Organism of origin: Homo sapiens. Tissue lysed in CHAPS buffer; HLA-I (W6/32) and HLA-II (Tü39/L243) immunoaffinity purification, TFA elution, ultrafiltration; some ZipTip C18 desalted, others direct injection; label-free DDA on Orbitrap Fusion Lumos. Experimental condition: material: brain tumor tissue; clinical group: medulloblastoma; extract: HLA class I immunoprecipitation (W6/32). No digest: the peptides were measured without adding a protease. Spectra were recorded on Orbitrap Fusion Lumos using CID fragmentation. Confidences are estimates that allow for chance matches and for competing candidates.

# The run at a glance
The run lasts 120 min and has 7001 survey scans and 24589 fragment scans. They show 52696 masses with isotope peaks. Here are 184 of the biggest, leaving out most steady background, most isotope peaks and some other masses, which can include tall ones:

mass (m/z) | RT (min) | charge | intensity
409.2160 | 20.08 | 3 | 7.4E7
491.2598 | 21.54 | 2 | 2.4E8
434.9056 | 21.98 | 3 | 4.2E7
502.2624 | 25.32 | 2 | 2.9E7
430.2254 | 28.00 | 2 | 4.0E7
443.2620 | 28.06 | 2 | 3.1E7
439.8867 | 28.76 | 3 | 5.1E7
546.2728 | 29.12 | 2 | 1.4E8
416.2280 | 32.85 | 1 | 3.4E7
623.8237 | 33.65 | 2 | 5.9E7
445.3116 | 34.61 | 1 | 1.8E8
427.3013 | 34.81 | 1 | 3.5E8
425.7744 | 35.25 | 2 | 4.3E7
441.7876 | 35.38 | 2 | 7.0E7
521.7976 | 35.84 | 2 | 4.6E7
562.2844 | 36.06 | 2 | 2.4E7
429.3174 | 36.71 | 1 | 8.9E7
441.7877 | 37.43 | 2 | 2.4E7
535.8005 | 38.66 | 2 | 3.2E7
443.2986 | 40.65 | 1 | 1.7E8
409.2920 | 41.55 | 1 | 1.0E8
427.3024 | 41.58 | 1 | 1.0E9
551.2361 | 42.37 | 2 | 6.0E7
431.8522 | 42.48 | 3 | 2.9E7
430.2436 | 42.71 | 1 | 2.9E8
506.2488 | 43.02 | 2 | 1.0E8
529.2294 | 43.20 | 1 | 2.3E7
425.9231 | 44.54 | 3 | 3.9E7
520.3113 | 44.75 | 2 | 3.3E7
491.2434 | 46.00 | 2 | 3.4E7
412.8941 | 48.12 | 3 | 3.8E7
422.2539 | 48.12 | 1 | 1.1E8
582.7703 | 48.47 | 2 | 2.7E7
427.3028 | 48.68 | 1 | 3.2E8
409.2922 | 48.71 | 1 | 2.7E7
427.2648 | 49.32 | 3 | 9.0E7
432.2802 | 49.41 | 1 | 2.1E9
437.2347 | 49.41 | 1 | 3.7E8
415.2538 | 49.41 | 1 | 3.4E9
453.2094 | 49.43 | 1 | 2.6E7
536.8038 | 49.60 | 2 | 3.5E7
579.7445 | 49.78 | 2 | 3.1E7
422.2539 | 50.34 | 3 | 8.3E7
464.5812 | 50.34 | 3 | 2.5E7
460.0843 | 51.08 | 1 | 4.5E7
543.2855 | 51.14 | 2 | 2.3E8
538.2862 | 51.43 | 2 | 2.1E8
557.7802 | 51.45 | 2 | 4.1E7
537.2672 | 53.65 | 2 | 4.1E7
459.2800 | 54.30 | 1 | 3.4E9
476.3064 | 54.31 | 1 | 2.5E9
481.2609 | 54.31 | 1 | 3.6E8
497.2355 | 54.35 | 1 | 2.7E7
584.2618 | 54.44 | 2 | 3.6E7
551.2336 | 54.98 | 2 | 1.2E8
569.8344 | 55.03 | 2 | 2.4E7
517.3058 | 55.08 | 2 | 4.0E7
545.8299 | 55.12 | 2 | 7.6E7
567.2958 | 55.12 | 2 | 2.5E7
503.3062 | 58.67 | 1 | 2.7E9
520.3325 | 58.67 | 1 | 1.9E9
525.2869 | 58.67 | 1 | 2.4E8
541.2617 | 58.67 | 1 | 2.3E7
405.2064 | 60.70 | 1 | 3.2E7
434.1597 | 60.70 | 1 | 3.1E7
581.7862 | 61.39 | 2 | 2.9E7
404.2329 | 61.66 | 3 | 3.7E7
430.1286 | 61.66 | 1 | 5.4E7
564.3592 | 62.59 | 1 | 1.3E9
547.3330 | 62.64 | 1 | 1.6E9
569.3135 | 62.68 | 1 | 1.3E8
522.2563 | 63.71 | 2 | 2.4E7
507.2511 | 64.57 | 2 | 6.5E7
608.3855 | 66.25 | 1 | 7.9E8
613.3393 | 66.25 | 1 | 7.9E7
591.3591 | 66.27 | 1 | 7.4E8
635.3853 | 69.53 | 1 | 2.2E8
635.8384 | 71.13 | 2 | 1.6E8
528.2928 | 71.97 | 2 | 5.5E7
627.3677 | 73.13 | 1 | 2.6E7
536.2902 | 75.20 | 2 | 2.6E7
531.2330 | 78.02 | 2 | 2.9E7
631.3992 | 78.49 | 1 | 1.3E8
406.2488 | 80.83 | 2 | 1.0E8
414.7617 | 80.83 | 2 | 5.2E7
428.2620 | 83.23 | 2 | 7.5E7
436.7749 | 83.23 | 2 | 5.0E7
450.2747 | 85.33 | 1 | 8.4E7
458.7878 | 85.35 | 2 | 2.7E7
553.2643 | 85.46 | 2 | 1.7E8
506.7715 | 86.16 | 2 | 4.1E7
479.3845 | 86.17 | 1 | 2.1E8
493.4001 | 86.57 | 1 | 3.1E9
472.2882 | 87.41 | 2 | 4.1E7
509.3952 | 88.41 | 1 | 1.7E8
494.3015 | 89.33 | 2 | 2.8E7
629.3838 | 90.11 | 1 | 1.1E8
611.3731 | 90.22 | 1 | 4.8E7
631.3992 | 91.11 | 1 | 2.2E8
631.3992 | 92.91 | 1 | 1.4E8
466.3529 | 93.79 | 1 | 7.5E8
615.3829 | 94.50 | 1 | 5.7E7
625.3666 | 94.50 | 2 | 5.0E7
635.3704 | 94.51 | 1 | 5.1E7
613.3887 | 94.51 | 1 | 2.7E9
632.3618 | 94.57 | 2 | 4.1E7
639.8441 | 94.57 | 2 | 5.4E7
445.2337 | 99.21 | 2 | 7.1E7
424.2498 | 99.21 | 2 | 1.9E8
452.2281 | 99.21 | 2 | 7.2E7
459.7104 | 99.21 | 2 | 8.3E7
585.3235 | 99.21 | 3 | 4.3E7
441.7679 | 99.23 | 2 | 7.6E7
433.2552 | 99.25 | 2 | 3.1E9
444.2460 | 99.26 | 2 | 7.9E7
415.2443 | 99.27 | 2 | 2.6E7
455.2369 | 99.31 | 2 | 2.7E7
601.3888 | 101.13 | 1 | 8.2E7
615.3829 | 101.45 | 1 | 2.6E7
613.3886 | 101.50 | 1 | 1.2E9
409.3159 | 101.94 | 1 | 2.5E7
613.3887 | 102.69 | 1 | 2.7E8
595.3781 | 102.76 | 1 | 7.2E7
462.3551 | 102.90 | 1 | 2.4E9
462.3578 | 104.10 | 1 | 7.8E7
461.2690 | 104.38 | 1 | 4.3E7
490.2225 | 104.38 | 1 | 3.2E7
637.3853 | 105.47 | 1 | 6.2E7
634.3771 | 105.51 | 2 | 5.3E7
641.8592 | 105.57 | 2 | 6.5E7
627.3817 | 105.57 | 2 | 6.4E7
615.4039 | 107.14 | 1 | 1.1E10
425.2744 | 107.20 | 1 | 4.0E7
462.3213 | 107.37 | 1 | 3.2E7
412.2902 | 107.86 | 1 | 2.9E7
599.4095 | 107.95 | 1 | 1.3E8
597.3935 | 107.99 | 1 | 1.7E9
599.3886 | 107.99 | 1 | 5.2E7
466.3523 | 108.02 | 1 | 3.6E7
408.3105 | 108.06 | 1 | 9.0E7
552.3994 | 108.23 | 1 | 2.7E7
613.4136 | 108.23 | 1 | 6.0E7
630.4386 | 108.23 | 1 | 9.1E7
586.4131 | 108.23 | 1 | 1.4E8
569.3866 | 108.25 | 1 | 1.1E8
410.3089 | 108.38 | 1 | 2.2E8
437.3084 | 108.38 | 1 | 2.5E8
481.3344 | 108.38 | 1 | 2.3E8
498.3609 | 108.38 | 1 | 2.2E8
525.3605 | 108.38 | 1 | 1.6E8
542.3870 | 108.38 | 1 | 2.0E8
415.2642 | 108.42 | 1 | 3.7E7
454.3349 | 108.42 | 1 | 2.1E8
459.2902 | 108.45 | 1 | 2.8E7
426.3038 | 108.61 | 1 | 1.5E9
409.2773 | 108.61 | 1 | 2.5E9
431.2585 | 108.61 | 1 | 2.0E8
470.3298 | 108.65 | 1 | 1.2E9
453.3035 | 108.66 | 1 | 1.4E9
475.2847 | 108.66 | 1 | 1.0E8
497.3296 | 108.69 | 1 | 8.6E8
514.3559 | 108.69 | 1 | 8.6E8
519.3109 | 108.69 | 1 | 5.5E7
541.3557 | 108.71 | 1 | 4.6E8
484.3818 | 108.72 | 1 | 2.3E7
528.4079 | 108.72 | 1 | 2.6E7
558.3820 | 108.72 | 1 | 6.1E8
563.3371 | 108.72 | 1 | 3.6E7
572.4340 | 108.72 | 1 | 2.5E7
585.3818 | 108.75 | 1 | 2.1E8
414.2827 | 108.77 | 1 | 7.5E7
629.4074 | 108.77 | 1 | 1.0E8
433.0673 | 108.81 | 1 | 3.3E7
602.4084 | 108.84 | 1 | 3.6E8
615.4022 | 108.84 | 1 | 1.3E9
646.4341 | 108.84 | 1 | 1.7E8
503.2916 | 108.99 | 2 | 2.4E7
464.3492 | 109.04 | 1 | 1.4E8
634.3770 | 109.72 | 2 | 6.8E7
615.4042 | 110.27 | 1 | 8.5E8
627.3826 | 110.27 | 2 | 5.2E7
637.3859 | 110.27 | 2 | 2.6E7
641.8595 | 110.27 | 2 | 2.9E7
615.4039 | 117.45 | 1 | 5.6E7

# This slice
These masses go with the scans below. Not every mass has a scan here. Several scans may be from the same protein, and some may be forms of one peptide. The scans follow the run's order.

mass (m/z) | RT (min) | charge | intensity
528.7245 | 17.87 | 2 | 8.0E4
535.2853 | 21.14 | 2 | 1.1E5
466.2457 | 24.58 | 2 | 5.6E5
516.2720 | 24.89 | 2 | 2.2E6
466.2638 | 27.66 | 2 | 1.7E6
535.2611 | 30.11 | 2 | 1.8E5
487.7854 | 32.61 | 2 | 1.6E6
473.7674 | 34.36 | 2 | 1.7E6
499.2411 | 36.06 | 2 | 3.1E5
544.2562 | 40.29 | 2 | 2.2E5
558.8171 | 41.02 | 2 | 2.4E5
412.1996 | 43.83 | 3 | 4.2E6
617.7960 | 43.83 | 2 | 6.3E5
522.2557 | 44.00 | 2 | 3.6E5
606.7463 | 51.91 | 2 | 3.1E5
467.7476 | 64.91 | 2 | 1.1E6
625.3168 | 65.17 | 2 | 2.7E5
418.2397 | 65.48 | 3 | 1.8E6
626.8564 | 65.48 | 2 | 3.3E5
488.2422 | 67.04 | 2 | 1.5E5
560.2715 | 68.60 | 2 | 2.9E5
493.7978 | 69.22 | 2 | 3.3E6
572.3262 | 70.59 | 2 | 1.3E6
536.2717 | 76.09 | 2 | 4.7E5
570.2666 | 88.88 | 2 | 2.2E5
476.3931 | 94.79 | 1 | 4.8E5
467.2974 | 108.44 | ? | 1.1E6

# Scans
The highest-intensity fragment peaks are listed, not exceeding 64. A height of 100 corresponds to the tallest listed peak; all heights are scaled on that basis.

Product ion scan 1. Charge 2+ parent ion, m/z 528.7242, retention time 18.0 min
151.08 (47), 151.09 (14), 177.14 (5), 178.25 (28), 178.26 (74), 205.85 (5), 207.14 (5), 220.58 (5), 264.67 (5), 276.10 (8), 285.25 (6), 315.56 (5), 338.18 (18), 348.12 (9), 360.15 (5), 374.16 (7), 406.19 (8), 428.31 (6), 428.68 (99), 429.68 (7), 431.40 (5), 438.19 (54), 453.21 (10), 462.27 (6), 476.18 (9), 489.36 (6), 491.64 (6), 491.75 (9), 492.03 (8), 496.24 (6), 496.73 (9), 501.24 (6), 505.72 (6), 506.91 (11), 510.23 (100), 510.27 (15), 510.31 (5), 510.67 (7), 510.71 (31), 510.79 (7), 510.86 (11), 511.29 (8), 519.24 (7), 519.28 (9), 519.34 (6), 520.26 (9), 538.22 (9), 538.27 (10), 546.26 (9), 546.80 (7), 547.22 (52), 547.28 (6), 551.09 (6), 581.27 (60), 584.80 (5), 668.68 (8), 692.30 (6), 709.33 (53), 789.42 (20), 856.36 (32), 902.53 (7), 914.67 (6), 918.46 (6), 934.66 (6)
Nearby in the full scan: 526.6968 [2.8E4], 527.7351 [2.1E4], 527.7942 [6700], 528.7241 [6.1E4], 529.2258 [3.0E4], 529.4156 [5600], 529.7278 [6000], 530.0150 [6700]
Explained peaks: y2+ +RY at 338.18, y3+ +D at 453.21, y4+ +G at 510.23, y5+ +A at 581.27, y6+ +Q at 709.33, y7+ +M(ox) at 856.36, y7++ at 428.68, b3+ +AEM(ox) at 348.12, b4+ +Q at 476.18, b5+ +A at 547.22, b8++ +GDR at 438.19, y6-NH3+ at 692.30, b8-NH3++ at 429.68, precursor-CH4SO++ at 496.73, int(M(ox)Q) at 276.10
Suggested sequence: AEM(ox)QAGDRY (0.99)
From: Heat shock 70 kDa protein 12B (HSPA12B, Q96MM6)

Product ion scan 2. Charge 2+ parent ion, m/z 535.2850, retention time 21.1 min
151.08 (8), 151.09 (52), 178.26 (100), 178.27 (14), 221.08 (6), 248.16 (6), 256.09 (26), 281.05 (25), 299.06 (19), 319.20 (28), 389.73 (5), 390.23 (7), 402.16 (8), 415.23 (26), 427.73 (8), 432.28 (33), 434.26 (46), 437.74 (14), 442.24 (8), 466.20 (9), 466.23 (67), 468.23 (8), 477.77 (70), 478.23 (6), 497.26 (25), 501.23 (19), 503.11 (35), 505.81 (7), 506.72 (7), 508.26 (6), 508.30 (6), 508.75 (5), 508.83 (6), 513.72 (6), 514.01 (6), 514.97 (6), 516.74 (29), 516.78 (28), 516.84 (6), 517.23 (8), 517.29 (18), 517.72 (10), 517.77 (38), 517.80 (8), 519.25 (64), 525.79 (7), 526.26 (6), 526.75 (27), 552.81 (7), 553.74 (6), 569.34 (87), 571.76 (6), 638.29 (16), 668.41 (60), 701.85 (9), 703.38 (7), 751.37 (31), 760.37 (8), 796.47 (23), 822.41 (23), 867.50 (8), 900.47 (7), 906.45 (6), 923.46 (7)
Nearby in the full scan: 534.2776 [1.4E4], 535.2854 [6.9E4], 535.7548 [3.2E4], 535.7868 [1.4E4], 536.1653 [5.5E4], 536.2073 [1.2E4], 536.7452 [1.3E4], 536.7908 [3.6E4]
Explained peaks: y2+ +TK at 248.16, y3+ +A at 319.20, y4+ +I at 432.28, y5+ +H at 569.34, y6+ +V at 668.41, y7+ +Q at 796.47, y8+ +A at 867.50, y8++ at 434.26, y9++ +S at 477.77, b4+ at 402.16, b5+ +V at 501.23, b6+ +H at 638.29, b7+ +I at 751.37, b8+ +A at 822.41, b9+ +T at 923.46, y7-H2O++ at 389.73, y7-NH3++ at 390.23, b3-H2O+ at 256.09
Suggested sequence: DSAQVHIATK (0.99)
From: A-kinase anchor protein 11 (AKAP11, Q9UKA4)

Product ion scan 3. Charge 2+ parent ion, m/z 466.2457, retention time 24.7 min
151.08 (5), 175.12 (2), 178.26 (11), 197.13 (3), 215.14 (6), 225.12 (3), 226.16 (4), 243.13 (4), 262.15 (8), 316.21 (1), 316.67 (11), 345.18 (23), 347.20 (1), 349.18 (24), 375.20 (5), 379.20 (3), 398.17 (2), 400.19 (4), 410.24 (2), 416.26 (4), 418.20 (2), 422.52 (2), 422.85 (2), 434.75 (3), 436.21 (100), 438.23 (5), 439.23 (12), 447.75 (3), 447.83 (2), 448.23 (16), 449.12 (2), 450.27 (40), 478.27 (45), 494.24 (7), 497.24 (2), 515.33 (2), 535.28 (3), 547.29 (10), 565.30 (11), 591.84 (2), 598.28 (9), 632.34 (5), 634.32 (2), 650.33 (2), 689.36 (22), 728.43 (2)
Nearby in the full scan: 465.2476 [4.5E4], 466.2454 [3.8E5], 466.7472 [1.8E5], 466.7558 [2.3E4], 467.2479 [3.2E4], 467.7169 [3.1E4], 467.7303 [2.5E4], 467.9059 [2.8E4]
Explained peaks: y1+ +R at 175.12, y2+ +S at 262.15, y3+ +S at 349.18, y4+ +S at 436.21, y5+ +V at 535.28, y6+ +P at 632.34, y6++ at 316.67, y7+ +G at 689.36, y7++ at 345.18, b2+ +EI at 243.13, y4-H2O+ at 418.20, b2-H2O+ at 225.12, b4-H2O+ at 379.20, b5-H2O+ at 478.27, b6-H2O+ at 565.30, a2+ at 215.14, int(PV) at 197.13
Suggested sequence: EIGPVSSSR (0.99)
From: Elongator complex protein 4 (ELP4, Q96EB1)

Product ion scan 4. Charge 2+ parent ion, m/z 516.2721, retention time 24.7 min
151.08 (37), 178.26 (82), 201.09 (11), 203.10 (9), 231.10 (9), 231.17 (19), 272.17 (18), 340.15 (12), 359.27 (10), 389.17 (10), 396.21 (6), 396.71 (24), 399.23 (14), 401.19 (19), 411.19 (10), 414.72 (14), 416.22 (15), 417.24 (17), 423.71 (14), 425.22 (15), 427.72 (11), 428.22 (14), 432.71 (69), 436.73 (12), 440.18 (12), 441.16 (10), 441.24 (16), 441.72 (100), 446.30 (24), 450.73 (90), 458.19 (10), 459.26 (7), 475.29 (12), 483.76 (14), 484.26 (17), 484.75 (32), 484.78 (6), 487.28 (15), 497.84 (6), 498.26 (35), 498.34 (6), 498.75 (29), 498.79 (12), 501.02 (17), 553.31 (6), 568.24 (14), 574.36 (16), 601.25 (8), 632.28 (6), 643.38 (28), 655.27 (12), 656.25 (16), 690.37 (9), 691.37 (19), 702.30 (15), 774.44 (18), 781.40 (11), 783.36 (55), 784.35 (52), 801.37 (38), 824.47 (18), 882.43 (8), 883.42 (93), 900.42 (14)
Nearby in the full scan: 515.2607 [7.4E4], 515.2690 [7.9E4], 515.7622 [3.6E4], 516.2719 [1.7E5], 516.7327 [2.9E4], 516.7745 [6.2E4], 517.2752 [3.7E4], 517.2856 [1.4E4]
Explained peaks: y2+ +VL at 231.17, y3+ +K at 359.27, y4+ +S at 446.30, y5+ +Q at 574.36, y7+ +AE at 774.44, b4+ at 458.19, b7+ +QSK at 801.37, b7++ at 401.19, b8++ +V at 450.73, b4-H2O+ at 440.18, b4-NH3+ at 441.16, b5-H2O+ at 568.24, b6-H2O+ at 655.27, b6-NH3+ at 656.25, b7-H2O+ at 783.36, b7-NH3+ at 784.35, b8-H2O+ at 882.43, b8-NH3+ at 883.42, b8-H2O++ at 441.72, int(EA) at 201.09
Suggested sequence: QEAEQSKVL (0.99)
From: E3 ubiquitin-protein ligase TRIM47 (TRIM47, Q96LD4)

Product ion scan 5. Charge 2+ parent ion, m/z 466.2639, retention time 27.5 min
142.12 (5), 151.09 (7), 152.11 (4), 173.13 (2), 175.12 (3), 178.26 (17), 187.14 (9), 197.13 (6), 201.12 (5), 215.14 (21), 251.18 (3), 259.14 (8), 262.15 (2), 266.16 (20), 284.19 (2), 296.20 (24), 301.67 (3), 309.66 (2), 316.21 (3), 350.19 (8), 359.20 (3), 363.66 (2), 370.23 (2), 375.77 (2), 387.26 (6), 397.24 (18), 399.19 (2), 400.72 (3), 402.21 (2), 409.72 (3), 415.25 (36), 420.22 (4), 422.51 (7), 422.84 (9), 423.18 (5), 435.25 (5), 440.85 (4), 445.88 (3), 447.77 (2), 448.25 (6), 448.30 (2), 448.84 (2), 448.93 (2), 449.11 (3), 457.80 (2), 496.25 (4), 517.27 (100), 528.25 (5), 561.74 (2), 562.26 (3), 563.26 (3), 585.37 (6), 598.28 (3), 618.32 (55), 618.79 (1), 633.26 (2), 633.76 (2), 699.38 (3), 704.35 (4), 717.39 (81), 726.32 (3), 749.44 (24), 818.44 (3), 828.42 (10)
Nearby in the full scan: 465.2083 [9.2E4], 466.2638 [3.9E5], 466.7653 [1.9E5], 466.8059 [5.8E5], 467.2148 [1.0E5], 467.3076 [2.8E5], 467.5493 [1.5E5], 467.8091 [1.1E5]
Explained peaks: y1+ +R at 175.12, y2+ +S at 262.15, y4+ +GT at 420.22, y5+ +P at 517.27, y5++ at 259.14, y6+ +T at 618.32, y6++ at 309.66, y7+ +V at 717.39, y7++ at 359.20, y8+ +T at 818.44, y8++ at 409.72, b2+ +LT at 215.14, b4+ +VT at 415.25, y4-H2O+ at 402.21, y7-H2O+ at 699.38, y7-H2O++ at 350.19, y8-H2O++ at 400.72, b2-H2O+ at 197.13, b3-H2O+ at 296.20, b4-H2O+ at 397.24, a2+ at 187.14, a4+ at 387.26, int(TV-CO) at 173.13, int(TV) at 201.12
Suggested sequence: LTVTPGTSR (0.99)
From: Transmembrane protein 108 (TMEM108, Q6UXF1)

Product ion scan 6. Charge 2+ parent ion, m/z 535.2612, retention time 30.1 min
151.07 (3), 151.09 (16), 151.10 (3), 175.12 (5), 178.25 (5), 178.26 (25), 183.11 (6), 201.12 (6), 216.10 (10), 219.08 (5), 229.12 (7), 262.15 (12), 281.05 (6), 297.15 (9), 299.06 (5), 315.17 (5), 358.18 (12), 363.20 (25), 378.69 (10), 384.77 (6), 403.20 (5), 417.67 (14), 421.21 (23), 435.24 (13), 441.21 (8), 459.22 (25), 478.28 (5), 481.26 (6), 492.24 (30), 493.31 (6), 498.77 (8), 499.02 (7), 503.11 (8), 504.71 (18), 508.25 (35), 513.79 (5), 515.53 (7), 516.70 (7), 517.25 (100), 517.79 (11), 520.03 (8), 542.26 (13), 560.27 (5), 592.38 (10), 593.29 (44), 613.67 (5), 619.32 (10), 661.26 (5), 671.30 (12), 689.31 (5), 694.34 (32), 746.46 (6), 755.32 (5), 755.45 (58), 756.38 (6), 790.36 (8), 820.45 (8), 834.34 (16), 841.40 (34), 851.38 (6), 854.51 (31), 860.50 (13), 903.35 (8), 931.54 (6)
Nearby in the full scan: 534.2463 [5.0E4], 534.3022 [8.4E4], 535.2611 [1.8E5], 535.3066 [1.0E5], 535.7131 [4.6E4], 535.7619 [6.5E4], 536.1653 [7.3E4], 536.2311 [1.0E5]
Explained peaks: y1+ +R at 175.12, y2+ +S at 262.15, y3+ +T at 363.20, y4+ +E at 492.24, y5+ +T at 593.29, y6+ +T at 694.34, y7+ +F at 841.40, y7++ at 421.21, b2+ +EV at 229.12, b3-H2O+ at 358.18, b4-H2O+ at 459.22, b5-H2O+ at 560.27, b6-H2O+ at 689.31, b7-H2O+ at 790.36, a2+ at 201.12
Suggested sequence: EVFTTETSR (0.99)
From: Platelet glycoprotein VI (GP6, Q9HCN6)

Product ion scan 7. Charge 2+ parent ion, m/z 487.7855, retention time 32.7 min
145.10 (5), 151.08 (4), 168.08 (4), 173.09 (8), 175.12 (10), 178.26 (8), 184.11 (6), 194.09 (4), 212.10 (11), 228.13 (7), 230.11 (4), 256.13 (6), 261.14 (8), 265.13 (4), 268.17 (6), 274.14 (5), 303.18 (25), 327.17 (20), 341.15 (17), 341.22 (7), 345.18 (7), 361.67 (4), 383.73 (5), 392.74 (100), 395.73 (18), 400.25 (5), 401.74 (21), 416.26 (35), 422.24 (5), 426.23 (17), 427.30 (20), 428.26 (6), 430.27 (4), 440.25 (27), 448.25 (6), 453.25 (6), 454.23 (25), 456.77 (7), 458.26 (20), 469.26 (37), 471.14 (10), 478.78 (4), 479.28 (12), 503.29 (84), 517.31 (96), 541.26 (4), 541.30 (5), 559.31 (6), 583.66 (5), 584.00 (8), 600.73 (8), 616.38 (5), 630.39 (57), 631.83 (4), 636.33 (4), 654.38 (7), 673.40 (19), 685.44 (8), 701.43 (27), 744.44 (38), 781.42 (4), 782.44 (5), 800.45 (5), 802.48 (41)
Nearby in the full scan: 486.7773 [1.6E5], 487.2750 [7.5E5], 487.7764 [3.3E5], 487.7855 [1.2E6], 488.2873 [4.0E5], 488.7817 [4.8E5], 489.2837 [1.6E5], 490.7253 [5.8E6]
Explained peaks: y1+ +R at 175.12, y2+ +Q at 303.18, y3+ +I at 416.26, y4+ +T at 517.31, y5+ +I at 630.39, y6+ +A at 701.43, y7+ +T at 802.48, y7++ at 401.74, b2+ +TA at 173.09, b3+ +T at 274.14, b4+ +A at 345.18, b5+ +I at 458.26, b6+ +T at 559.31, b8+ +IQ at 800.45, y7-H2O++ at 392.74, y8-H2O++ at 428.26, b3-H2O+ at 256.13, b4-H2O+ at 327.17, b5-H2O+ at 440.25, b6-H2O+ at 541.30, b7-H2O+ at 654.38, b8-H2O+ at 782.44, a2+ at 145.10, a5+ at 430.27, precursor-H2O++ at 478.78
Suggested sequence: TATAITIQR (0.99)
From: Ferroportin (SLC40A1, Q9NP59)

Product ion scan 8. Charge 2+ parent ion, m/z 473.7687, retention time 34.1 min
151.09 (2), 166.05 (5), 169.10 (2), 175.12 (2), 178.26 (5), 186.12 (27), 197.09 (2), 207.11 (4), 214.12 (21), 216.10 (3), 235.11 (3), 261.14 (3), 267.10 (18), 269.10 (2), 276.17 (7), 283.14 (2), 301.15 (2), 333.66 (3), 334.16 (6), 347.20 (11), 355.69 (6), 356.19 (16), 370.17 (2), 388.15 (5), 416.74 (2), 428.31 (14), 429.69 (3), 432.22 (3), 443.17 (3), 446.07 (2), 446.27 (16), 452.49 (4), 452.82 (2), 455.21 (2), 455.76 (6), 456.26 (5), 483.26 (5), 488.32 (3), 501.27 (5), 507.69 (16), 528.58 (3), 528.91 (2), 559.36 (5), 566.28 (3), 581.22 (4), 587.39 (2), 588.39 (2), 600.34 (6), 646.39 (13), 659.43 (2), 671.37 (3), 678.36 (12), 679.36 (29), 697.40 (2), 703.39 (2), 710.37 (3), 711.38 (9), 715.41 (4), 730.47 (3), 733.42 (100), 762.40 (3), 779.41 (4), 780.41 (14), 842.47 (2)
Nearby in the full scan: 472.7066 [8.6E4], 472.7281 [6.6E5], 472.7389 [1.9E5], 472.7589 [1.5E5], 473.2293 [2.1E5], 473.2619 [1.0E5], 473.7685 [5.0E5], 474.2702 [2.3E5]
Explained peaks: y1+ +R at 175.12, y2+ +T at 276.17, y3+ +A at 347.20, y4+ +V at 446.27, y5+ +L at 559.36, y6+ +S at 646.39, y7+ +S at 733.42, b2+ +NV at 214.12, b3+ +S at 301.15, b5+ +SL at 501.27, b6+ +V at 600.34, b7+ +A at 671.37, y7-H2O+ at 715.41, b2-NH3+ at 197.09, b3-H2O+ at 283.14, b4-H2O+ at 370.17, b5-H2O+ at 483.26, a2+ at 186.12
Suggested sequence: NVSSLVATR (0.99)
From: Adenomatous polyposis coli protein 2 (APC2, O95996)

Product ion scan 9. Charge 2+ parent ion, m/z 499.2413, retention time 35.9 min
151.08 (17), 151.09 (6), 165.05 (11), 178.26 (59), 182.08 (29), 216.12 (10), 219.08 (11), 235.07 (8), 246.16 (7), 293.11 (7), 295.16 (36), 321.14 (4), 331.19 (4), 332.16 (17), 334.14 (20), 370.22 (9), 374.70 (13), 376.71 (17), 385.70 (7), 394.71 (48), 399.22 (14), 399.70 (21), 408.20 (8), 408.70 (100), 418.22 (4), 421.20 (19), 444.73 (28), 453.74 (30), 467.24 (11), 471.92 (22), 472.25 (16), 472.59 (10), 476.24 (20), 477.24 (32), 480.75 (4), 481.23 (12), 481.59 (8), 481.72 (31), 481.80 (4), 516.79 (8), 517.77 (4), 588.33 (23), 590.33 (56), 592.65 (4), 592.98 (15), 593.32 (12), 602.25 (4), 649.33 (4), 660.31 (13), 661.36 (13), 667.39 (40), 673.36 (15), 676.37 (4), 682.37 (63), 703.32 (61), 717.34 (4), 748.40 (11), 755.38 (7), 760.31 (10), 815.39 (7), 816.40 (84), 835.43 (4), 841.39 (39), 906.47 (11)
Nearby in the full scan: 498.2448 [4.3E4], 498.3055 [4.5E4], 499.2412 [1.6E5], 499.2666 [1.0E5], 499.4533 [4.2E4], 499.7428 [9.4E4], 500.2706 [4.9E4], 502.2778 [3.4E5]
Explained peaks: y1+ +Y at 182.08, y2+ +L at 295.16, y4+ +GE at 481.23, y7+ +GRM(ox) at 841.39, y7++ at 421.20, b4+ at 370.22, b7+ +M(ox)GE at 703.32, b8+ +L at 816.40, b8++ at 408.70, b8-H2O++ at 399.70, precursor-CH4SO++ at 467.24
Suggested sequence: GVGRM(ox)GELY (0.99)
From: Myelin expression factor 2 (MYEF2, Q9P2K5)

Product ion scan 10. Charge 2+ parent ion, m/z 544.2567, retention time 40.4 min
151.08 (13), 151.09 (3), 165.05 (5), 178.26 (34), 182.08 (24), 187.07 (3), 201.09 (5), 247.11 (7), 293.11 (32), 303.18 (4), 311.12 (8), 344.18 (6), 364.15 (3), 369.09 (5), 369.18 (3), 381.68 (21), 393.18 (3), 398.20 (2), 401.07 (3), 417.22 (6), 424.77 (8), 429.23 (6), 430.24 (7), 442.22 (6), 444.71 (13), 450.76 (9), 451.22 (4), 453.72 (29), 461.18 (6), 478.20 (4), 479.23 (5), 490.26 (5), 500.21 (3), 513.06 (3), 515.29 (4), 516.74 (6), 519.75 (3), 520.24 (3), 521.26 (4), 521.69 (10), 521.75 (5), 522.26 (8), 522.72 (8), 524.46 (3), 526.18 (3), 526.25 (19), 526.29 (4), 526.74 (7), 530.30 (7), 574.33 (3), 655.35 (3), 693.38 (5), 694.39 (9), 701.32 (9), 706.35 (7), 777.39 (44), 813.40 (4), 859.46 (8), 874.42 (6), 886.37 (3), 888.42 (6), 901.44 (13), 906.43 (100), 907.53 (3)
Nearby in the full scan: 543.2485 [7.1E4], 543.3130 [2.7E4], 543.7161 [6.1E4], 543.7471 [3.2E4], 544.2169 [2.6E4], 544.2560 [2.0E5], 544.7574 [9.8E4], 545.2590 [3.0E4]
Explained peaks: y1+ +Y at 182.08, y2+ +E at 311.12, y5+ +RYA at 701.32, y7+ +SL at 901.44, y7++ at 451.22, b2+ +GE at 187.07, b6+ at 706.35, b7+ +A at 777.39, b8+ +E at 906.43, b8++ at 453.72, y2-H2O+ at 293.11, y3-H2O+ at 364.15, y7-H2O++ at 442.22, b4-H2O+ at 369.18, b8-H2O+ at 888.42, b8-H2O++ at 444.71, int(AE) at 201.09
Suggested sequence: GESLRYAEY (0.99)
From: DnaJ homolog subfamily C member 15 (DNAJC15, Q9Y5T4)

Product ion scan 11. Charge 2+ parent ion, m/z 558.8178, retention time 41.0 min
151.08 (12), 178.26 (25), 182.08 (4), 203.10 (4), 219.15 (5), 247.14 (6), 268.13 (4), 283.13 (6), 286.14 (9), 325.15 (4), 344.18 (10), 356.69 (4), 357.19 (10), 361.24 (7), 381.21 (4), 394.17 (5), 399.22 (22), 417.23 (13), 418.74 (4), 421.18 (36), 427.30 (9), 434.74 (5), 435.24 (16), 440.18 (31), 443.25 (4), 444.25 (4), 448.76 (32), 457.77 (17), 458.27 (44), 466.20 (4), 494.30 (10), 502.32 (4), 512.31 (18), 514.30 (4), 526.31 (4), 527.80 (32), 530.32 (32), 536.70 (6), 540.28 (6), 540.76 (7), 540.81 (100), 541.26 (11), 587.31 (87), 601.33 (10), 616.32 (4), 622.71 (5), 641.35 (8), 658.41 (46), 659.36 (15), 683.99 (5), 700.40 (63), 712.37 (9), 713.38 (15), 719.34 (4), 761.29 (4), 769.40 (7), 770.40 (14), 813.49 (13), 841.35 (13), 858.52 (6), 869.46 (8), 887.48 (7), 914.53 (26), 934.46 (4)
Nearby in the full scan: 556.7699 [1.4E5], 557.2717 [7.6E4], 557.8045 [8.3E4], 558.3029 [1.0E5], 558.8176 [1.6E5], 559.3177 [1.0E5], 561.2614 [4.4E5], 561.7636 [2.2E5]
Explained peaks: y4+ at 458.27, y5+ +E at 587.31, y6+ +I at 700.40, y7+ +L at 813.49, y8+ +T at 914.53, y8++ at 457.77, b2+ +TT at 203.10, b4+ +TL at 417.23, b5+ +I at 530.32, b6+ +E at 659.36, y8-H2O++ at 448.76, b3-H2O+ at 286.14, b4-H2O+ at 399.22, b5-H2O+ at 512.31, b6-H2O+ at 641.35, a5+ at 502.32
Suggested sequence: TTTLIEPVSR (0.99)
From: Adapter molecule crk (CRK, P46108)

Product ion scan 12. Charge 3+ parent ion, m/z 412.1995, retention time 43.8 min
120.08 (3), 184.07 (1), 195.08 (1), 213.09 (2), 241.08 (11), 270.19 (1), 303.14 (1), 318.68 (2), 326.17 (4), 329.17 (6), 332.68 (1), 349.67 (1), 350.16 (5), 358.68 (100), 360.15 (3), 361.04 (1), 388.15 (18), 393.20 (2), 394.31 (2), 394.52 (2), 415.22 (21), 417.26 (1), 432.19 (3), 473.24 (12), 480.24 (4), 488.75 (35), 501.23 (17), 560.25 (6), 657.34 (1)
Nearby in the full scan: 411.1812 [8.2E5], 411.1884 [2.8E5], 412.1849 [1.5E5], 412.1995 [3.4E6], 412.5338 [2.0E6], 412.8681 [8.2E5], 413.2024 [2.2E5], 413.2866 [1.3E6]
Explained peaks: y2+ +HF at 303.14, y3+ +E at 432.19, y4+ +Q at 560.25, y5++ +R at 358.68, y6++ +L at 415.22, y7++ +F at 488.75, y7+++ at 326.17, y5-H2O++ at 349.67, y5-NH3++ at 350.16, y7-NH3++ at 480.24, b2-H2O+ at 241.08, b3-H2O+ at 388.15, b4-H2O+ at 501.23, b5-H2O+ at 657.34, b5-H2O++ at 329.17, b6-H2O++ at 393.20, int(LR) at 270.19, int(FLR) at 417.26, immonium F at 120.08
Suggested sequence: EEFLRQEHF (0.99)
From: 2'-5'-oligoadenylate synthase-like protein (OASL, Q15646)

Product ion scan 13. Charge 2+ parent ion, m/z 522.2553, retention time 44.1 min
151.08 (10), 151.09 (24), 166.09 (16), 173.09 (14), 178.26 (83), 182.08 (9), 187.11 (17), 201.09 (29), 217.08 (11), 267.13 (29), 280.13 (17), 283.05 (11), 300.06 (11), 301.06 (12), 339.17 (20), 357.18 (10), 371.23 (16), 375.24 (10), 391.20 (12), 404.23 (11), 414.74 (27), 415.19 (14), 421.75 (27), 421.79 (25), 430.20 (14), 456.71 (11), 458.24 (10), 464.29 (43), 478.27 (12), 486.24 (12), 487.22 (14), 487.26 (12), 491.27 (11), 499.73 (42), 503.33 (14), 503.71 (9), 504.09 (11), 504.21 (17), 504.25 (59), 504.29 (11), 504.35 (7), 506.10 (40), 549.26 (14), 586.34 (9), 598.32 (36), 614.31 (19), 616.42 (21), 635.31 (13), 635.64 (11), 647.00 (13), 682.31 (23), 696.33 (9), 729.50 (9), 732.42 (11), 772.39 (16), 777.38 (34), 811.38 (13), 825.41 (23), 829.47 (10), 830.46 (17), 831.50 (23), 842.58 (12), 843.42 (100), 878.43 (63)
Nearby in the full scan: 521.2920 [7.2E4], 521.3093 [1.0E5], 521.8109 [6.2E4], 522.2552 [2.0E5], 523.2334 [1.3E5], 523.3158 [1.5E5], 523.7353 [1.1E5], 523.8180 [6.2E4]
Explained peaks: y1+ +F at 166.09, y2+ +T at 267.13, y3+ +Y at 430.20, y6+ +DKV at 772.39, y7+ +A at 843.42, b2+ +AE at 201.09, b6+ at 614.31, b7+ +Y at 777.38, b8+ +T at 878.43, y7-H2O+ at 825.41, a2+ at 173.09
Suggested sequence: AEADKVYTF (0.99)
From: Zinc finger protein 608 (ZNF608, Q9ULD9)

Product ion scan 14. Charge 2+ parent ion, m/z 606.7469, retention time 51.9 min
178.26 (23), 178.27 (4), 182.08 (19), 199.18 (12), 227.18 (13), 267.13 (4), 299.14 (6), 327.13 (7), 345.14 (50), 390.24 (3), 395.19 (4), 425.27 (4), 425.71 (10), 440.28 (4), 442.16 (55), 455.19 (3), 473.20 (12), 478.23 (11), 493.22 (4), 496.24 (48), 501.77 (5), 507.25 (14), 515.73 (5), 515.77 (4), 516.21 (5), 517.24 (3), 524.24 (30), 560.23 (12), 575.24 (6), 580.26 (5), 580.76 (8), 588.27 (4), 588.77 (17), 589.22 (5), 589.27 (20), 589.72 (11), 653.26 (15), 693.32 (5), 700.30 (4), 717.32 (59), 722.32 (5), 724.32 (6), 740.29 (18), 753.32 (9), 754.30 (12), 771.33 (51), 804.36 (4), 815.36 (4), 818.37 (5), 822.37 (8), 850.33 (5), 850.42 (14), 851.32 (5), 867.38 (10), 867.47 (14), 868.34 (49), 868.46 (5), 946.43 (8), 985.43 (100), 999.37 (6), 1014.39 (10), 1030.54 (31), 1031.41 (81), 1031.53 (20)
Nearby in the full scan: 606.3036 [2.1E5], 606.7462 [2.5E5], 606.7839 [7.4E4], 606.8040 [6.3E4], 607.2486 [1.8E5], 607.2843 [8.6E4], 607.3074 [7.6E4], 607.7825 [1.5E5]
Explained peaks: y1+ +Y at 182.08, y2+ +Y at 345.14, y3+ +Q at 473.20, y4+ +S at 560.23, y6+ +PN at 771.33, b2+ +YY at 327.13, b3+ +D at 442.16, b5+ +PN at 653.26, b6+ +S at 740.29, b7+ +Q at 868.34, b8+ +Y at 1031.41, y3-H2O+ at 455.19, y6-H2O+ at 753.32, y6-NH3+ at 754.30, b7-H2O+ at 850.33, b7-NH3+ at 851.32, b8-NH3+ at 1014.39, a2+ at 299.14
Suggested sequence: YYDPNSQYY (0.99)
From: RNA-binding protein 5 (RBM5, P52756) (or a close relative)

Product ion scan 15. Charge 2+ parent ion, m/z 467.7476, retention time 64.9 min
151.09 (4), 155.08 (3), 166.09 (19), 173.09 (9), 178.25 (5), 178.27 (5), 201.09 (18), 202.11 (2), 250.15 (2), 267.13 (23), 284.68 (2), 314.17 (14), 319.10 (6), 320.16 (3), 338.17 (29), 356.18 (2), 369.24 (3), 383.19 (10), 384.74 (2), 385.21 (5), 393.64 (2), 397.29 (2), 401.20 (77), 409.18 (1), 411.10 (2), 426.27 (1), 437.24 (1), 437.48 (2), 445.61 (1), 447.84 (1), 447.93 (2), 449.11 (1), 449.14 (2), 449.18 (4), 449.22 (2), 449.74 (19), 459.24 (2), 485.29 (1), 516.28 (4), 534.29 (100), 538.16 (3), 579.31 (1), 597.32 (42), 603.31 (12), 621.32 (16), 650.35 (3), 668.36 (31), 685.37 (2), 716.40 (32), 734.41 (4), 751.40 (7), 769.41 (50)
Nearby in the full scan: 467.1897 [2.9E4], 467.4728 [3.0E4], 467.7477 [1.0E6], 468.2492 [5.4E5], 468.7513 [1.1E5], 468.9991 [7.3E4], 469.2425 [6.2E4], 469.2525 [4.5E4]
Explained peaks: y1+ +F at 166.09, y2+ +T at 267.13, y3+ +A at 338.17, y4+ +V at 437.24, y5+ +P at 534.29, y6+ +S at 621.32, y7+ +L at 734.41, b2+ +AE at 201.09, b3+ +L at 314.17, b4+ +S at 401.20, b6+ +PV at 597.32, b7+ +A at 668.36, b8+ +T at 769.41, y3-H2O+ at 320.16, y5-H2O+ at 516.28, y6-H2O+ at 603.31, y7-H2O+ at 716.40, b4-H2O+ at 383.19, b6-H2O+ at 579.31, b7-H2O+ at 650.35, b8-H2O+ at 751.40, a2+ at 173.09
Suggested sequence: AELSPVATF (0.99)
From: 11-beta-hydroxysteroid dehydrogenase type 2 (HSD11B2, P80365)

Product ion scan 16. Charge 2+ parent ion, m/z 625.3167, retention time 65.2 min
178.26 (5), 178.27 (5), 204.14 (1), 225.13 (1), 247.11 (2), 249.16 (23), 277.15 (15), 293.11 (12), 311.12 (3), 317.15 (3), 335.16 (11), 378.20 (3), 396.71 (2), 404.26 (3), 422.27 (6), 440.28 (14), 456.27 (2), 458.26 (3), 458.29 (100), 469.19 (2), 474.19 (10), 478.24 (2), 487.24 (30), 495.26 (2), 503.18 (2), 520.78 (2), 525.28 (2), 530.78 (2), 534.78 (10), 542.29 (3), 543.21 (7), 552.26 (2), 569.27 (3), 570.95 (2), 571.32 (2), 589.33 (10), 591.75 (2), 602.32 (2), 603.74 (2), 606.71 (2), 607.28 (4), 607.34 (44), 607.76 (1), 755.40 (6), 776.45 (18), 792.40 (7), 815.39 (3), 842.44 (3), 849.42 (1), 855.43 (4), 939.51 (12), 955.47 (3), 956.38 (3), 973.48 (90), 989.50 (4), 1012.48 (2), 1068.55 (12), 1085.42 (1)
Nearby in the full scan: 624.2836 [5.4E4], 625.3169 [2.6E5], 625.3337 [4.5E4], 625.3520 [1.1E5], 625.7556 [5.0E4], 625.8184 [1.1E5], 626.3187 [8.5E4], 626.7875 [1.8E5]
Explained peaks: y2+ +EY at 311.12, y3+ +Y at 474.19, y7+ at 973.48, y7++ at 487.24, b2+ +YI at 277.15, b6+ at 776.45, b7+ +Y at 939.51, b8+ +E at 1068.55, b8++ at 534.78, y2-H2O+ at 293.11, y7-H2O+ at 955.47, y7-H2O++ at 478.24, a2+ at 249.16, int(PRFVYE) at 792.40
Suggested sequence: YIPRFVYEY (0.99)
From: Anoctamin-3 (ANO3, Q9BYT9)

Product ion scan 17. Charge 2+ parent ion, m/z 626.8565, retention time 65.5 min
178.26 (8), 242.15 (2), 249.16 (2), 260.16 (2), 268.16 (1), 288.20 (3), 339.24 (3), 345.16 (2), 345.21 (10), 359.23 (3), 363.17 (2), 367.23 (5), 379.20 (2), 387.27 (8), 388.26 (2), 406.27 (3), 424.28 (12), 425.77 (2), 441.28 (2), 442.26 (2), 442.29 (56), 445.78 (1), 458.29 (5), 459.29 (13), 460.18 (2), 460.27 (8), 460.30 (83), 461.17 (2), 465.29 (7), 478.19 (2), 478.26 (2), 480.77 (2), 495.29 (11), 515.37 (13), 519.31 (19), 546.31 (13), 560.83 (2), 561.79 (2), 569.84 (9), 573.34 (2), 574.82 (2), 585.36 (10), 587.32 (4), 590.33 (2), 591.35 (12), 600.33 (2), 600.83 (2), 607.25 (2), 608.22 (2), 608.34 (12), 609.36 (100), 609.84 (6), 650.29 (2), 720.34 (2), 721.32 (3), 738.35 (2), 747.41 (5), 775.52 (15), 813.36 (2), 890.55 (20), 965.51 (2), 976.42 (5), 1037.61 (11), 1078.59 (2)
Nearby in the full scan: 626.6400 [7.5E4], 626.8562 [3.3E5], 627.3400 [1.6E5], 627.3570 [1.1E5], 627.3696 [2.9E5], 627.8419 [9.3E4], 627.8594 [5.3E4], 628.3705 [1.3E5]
Explained peaks: y2+ +LR at 288.20, y3+ +V at 387.27, y4+ +K at 515.37, y6+ +FI at 775.52, y6++ at 388.26, y7+ +D at 890.55, y7++ at 445.78, y8+ +F at 1037.61, y8++ at 519.31, y9++ +T at 569.84, b3+ +NTF at 363.17, b4+ +D at 478.19, b6+ +FI at 738.35, b8+ +KV at 965.51, b9+ +L at 1078.59, y9-H2O++ at 560.83, b3-H2O+ at 345.16, b4-H2O+ at 460.18, b4-NH3+ at 461.17, b5-H2O+ at 607.25, b6-H2O+ at 720.34, b6-NH3+ at 721.32
Suggested sequence: NTFDFIKVLR (0.99)
From: U5 small nuclear ribonucleoprotein 200 kDa helicase (SNRNP200, O75643)

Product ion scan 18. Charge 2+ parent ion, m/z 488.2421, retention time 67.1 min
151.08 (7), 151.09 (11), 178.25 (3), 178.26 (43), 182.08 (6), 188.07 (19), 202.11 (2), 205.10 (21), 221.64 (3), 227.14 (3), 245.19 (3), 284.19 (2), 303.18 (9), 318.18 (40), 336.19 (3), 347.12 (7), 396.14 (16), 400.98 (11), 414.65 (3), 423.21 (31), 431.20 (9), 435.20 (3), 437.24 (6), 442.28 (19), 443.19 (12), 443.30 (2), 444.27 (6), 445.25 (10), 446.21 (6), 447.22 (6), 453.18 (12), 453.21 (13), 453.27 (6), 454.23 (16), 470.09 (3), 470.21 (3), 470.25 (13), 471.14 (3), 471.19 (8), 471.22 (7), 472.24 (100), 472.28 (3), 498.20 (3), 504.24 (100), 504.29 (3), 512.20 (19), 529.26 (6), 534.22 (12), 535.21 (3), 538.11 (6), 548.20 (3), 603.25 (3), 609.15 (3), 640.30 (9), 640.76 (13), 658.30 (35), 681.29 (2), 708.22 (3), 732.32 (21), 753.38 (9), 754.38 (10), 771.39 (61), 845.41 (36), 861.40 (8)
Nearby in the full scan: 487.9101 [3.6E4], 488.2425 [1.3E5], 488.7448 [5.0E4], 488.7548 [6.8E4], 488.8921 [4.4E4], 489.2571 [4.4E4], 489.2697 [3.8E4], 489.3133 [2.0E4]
Explained peaks: y1+ +W at 205.10, y2+ +L at 318.18, y3+ +E at 447.22, y4+ +G at 504.24, b5+ at 472.24, b6+ +G at 529.26, b7+ +E at 658.30, b8+ +L at 771.39, b5-H2O+ at 454.23, b7-H2O+ at 640.30, b8-H2O+ at 753.38
Suggested sequence: VESGVGELW (0.98)
From: Heat shock 70 kDa protein 12B (HSPA12B, Q96MM6)

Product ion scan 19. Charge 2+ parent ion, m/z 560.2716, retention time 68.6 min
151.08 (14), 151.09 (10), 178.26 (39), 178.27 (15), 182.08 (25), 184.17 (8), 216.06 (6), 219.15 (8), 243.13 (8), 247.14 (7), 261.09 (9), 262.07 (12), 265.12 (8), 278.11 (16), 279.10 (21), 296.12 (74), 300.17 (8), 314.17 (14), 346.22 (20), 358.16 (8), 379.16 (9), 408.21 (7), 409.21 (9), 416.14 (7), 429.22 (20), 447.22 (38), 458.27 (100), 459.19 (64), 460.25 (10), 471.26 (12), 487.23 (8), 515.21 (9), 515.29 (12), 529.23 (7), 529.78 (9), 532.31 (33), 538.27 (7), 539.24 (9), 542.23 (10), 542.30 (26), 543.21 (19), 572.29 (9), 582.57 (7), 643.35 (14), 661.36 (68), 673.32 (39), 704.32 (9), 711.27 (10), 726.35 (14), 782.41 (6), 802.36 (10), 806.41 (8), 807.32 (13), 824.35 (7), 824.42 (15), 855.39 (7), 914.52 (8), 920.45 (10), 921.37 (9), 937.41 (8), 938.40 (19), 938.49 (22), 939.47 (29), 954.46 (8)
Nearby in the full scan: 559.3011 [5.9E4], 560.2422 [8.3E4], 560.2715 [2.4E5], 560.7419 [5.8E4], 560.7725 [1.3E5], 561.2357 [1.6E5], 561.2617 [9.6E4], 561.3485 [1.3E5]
Explained peaks: y1+ +Y at 182.08, y2+ +N at 296.12, y3+ +Y at 459.19, y5+ +LT at 673.32, y6+ +E at 802.36, b2+ +FV at 247.14, b4+ +AE at 447.22, b6+ +LT at 661.36, b7+ +Y at 824.42, y2-H2O+ at 278.11, y2-NH3+ at 279.10, y4-H2O+ at 542.23, y4-NH3+ at 543.21, y7-H2O+ at 855.39, y8-H2O+ at 954.46, b3-H2O+ at 300.17, b4-H2O+ at 429.22, b5-H2O+ at 542.30, b6-H2O+ at 643.35, b7-H2O+ at 806.41, b8-H2O+ at 920.45, a2+ at 219.15, int(EL) at 243.13, int(TY) at 265.12, int(AEL) at 314.17, int(TYN) at 379.16
Suggested sequence: FVAELTYNY (0.99)
From: Glyoxalase domain-containing protein 4 (GLOD4, Q9HC38)

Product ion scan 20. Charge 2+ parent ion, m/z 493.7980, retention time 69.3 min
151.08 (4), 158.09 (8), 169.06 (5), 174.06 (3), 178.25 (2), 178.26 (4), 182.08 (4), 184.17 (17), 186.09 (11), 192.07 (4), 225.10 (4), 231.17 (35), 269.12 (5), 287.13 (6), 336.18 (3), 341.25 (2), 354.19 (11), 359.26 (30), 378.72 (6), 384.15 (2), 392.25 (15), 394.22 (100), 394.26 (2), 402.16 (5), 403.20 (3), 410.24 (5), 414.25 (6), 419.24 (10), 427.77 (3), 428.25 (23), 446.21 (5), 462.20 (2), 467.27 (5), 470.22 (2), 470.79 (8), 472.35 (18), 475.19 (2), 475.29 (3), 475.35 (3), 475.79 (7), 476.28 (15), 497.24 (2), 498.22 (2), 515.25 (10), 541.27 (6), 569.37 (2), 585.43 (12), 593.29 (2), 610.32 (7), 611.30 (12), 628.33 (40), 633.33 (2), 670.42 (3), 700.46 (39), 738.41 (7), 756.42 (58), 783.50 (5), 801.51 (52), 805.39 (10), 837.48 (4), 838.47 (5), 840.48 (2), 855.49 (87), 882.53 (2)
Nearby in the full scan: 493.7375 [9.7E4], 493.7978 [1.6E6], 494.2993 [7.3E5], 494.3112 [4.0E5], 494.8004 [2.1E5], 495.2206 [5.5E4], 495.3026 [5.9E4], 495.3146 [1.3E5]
Explained peaks: y2+ +VL at 231.17, y3+ +K at 359.26, y4+ +L at 472.35, y5+ +L at 585.43, y6+ +D at 700.46, y7+ +T at 801.51, b2+ +NA at 186.09, b3+ +T at 287.13, b4+ +D at 402.16, b5+ +L at 515.25, b6+ +L at 628.33, b7+ +K at 756.42, b7++ at 378.72, b8+ +V at 855.49, b8++ at 428.25, y3-H2O+ at 341.25, y7-H2O+ at 783.50, y7-H2O++ at 392.25, y8-H2O++ at 427.77, b2-NH3+ at 169.06, b3-H2O+ at 269.12, b4-H2O+ at 384.15, b5-H2O+ at 497.24, b5-NH3+ at 498.22, b6-H2O+ at 610.32, b6-NH3+ at 611.30, b7-H2O+ at 738.41, b8-H2O+ at 837.48, b8-NH3+ at 838.47, b8-H2O++ at 419.24, a2+ at 158.09
Suggested sequence: NATDLLKVL (0.99)
From: SH3 and multiple ankyrin repeat domains protein 3 (SHANK3, Q9BYB0)

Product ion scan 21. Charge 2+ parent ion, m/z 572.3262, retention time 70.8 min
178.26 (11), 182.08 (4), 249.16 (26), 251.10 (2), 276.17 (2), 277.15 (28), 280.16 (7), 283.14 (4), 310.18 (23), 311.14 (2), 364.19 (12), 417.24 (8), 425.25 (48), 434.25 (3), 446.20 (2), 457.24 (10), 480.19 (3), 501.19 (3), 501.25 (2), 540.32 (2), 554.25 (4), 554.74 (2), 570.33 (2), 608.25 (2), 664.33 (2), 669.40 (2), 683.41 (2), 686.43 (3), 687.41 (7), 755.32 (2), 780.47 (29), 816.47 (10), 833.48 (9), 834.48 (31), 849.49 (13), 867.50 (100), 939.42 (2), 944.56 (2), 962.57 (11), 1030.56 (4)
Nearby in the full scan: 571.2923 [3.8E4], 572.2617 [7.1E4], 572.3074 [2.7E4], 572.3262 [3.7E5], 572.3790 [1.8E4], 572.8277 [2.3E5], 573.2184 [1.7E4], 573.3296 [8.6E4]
Explained peaks: y1+ +Y at 182.08, y2+ +K at 310.18, y3+ +F at 457.24, y4+ +L at 570.33, y5+ +L at 683.41, y6+ +P at 780.47, y7+ +S at 867.50, y7++ at 434.25, y8+ +Y at 1030.56, b2+ +IY at 277.15, b3+ +S at 364.19, b6+ +PLL at 687.41, b7+ +F at 834.48, b8+ +K at 962.57, y7-H2O+ at 849.49, y7-H2O++ at 425.25, b6-H2O+ at 669.40, b7-H2O+ at 816.47, b8-H2O+ at 944.56, a2+ at 249.16, int(YS) at 251.10, int(FK) at 276.17
Suggested sequence: IYSPLLFKY (0.99)
From: Elongator complex protein 4 (ELP4, Q96EB1)

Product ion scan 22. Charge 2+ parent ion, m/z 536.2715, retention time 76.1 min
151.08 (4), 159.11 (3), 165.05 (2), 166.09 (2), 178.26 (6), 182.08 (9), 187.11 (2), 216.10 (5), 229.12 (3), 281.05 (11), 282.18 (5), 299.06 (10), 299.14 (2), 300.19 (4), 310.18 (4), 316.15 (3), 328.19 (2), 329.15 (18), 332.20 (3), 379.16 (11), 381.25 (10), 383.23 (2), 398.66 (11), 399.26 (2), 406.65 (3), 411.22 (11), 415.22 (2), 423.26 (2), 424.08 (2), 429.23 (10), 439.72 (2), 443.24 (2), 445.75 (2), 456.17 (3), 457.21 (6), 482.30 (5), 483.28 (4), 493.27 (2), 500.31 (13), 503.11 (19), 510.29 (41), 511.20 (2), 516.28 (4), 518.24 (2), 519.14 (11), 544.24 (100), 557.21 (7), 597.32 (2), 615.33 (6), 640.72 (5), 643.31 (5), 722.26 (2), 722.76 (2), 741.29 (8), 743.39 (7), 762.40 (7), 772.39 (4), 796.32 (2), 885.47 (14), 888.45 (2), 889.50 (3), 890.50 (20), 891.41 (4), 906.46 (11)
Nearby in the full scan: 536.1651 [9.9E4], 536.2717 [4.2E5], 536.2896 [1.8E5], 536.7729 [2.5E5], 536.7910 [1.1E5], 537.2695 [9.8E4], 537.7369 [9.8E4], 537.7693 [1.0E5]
Explained peaks: y1+ +F at 166.09, y2+ +Y at 329.15, y3+ +Q at 457.21, y4+ +S at 544.24, y5+ +V at 643.31, b2+ +VE at 229.12, b3+ +S at 316.15, b4+ +L at 429.23, b6+ +VS at 615.33, b7+ +Q at 743.39, b8+ +Y at 906.46, b4-H2O+ at 411.22, b5-H2O+ at 510.29, b6-H2O+ at 597.32, b8-H2O+ at 888.45, int(SQ) at 216.10, int(SQY) at 379.16
Suggested sequence: VESLVSQYF (0.99)
From: Apolipoprotein A-II (APOA2, P02652)
Probable co-eluting peptide: SVLDSFLKY, 2+, precursor 536.29. Ions: y1+ at 182.08, b2+ at 187.11, b3+ at 300.19, y2+ at 310.18, b4+ at 415.22, y3+ at 423.26, b7+ at 762.40, y6+ at 772.39, y7+ at 885.47, b8+ at 890.50

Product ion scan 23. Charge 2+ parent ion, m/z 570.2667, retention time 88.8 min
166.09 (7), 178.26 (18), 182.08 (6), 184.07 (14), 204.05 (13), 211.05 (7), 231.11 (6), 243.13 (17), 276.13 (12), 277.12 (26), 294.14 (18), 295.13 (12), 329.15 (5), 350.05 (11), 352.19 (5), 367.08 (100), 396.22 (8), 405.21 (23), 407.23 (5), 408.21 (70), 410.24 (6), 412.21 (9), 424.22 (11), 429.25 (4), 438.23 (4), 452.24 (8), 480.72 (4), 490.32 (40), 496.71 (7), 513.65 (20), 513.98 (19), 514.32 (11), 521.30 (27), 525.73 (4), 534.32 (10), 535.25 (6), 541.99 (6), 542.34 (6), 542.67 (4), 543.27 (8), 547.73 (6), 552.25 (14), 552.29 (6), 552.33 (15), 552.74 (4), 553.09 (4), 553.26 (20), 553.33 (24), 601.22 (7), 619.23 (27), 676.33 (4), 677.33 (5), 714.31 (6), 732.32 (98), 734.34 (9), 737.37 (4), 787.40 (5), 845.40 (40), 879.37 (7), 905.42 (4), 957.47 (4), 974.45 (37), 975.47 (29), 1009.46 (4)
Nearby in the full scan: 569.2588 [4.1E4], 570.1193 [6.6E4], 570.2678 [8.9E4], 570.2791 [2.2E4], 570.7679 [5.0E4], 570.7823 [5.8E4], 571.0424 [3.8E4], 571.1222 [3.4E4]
Explained peaks: y1+ +F at 166.09, y2+ +E at 295.13, y3+ +I at 408.21, y4+ +I at 521.30, y6+ +SE at 737.37, b5+ at 619.23, b6+ +I at 732.32, b7+ +I at 845.40, b8+ +E at 974.45, y2-H2O+ at 277.12, b5-H2O+ at 601.22, b6-H2O+ at 714.31
Suggested sequence: SEWSEIIEF (0.99)
From: Phytanoyl-CoA hydroxylase-interacting protein-like (PHYHIPL, Q96FC7)

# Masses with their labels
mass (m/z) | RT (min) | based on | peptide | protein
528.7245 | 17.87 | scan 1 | AEM(ox)QAGDRY | HSPA12B
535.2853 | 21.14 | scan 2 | DSAQVHIATK | AKAP11
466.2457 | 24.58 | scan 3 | EIGPVSSSR | ELP4
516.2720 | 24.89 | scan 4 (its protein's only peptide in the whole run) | QEAEQSKVL | TRIM47 (rests on one peptide)
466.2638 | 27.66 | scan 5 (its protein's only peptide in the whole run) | LTVTPGTSR | TMEM108 (rests on one peptide)
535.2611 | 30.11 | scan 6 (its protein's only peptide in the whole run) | EVFTTETSR | GP6 (rests on one peptide)
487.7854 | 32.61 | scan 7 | TATAITIQR | SLC40A1
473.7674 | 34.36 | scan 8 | NVSSLVATR | APC2
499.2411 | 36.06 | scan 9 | GVGRM(ox)GELY | MYEF2
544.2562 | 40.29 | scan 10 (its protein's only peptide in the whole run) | GESLRYAEY | DNAJC15 (rests on one peptide)
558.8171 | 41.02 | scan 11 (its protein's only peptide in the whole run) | TTTLIEPVSR | CRK (rests on one peptide)
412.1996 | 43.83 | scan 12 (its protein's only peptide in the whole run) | EEFLRQEHF | OASL (rests on one peptide)
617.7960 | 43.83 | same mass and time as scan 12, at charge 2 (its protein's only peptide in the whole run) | EEFLRQEHF | OASL (rests on one peptide)
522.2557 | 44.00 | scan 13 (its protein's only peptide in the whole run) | AEADKVYTF | ZNF608 (rests on one peptide)
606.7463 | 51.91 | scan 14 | YYDPNSQYY | RBM5 (or a close relative)
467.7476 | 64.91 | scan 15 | AELSPVATF | HSD11B2
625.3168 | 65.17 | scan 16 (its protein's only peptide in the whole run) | YIPRFVYEY | ANO3 (rests on one peptide)
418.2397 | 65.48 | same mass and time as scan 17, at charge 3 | NTFDFIKVLR | SNRNP200
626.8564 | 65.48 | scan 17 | NTFDFIKVLR | SNRNP200
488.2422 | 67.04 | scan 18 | VESGVGELW | HSPA12B
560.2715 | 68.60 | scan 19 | FVAELTYNY | GLOD4
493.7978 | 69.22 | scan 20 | NATDLLKVL | SHANK3
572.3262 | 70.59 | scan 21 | IYSPLLFKY | ELP4
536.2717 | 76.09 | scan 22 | VESLVSQYF | APOA2
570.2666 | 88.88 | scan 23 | SEWSEIIEF | PHYHIPL
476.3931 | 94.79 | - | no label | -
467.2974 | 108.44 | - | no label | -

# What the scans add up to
- Scans 1 and 18: 2 peptides of Heat shock 70 kDa protein 12B (HSPA12B, Q96MM6). These scans cover residues 299-316 of its 686 residues.
- Scans 3 and 21: 2 peptides of Elongator complex protein 4 (ELP4, Q96EB1). These scans cover residues 93-101 and 171-179 of its 424 residues.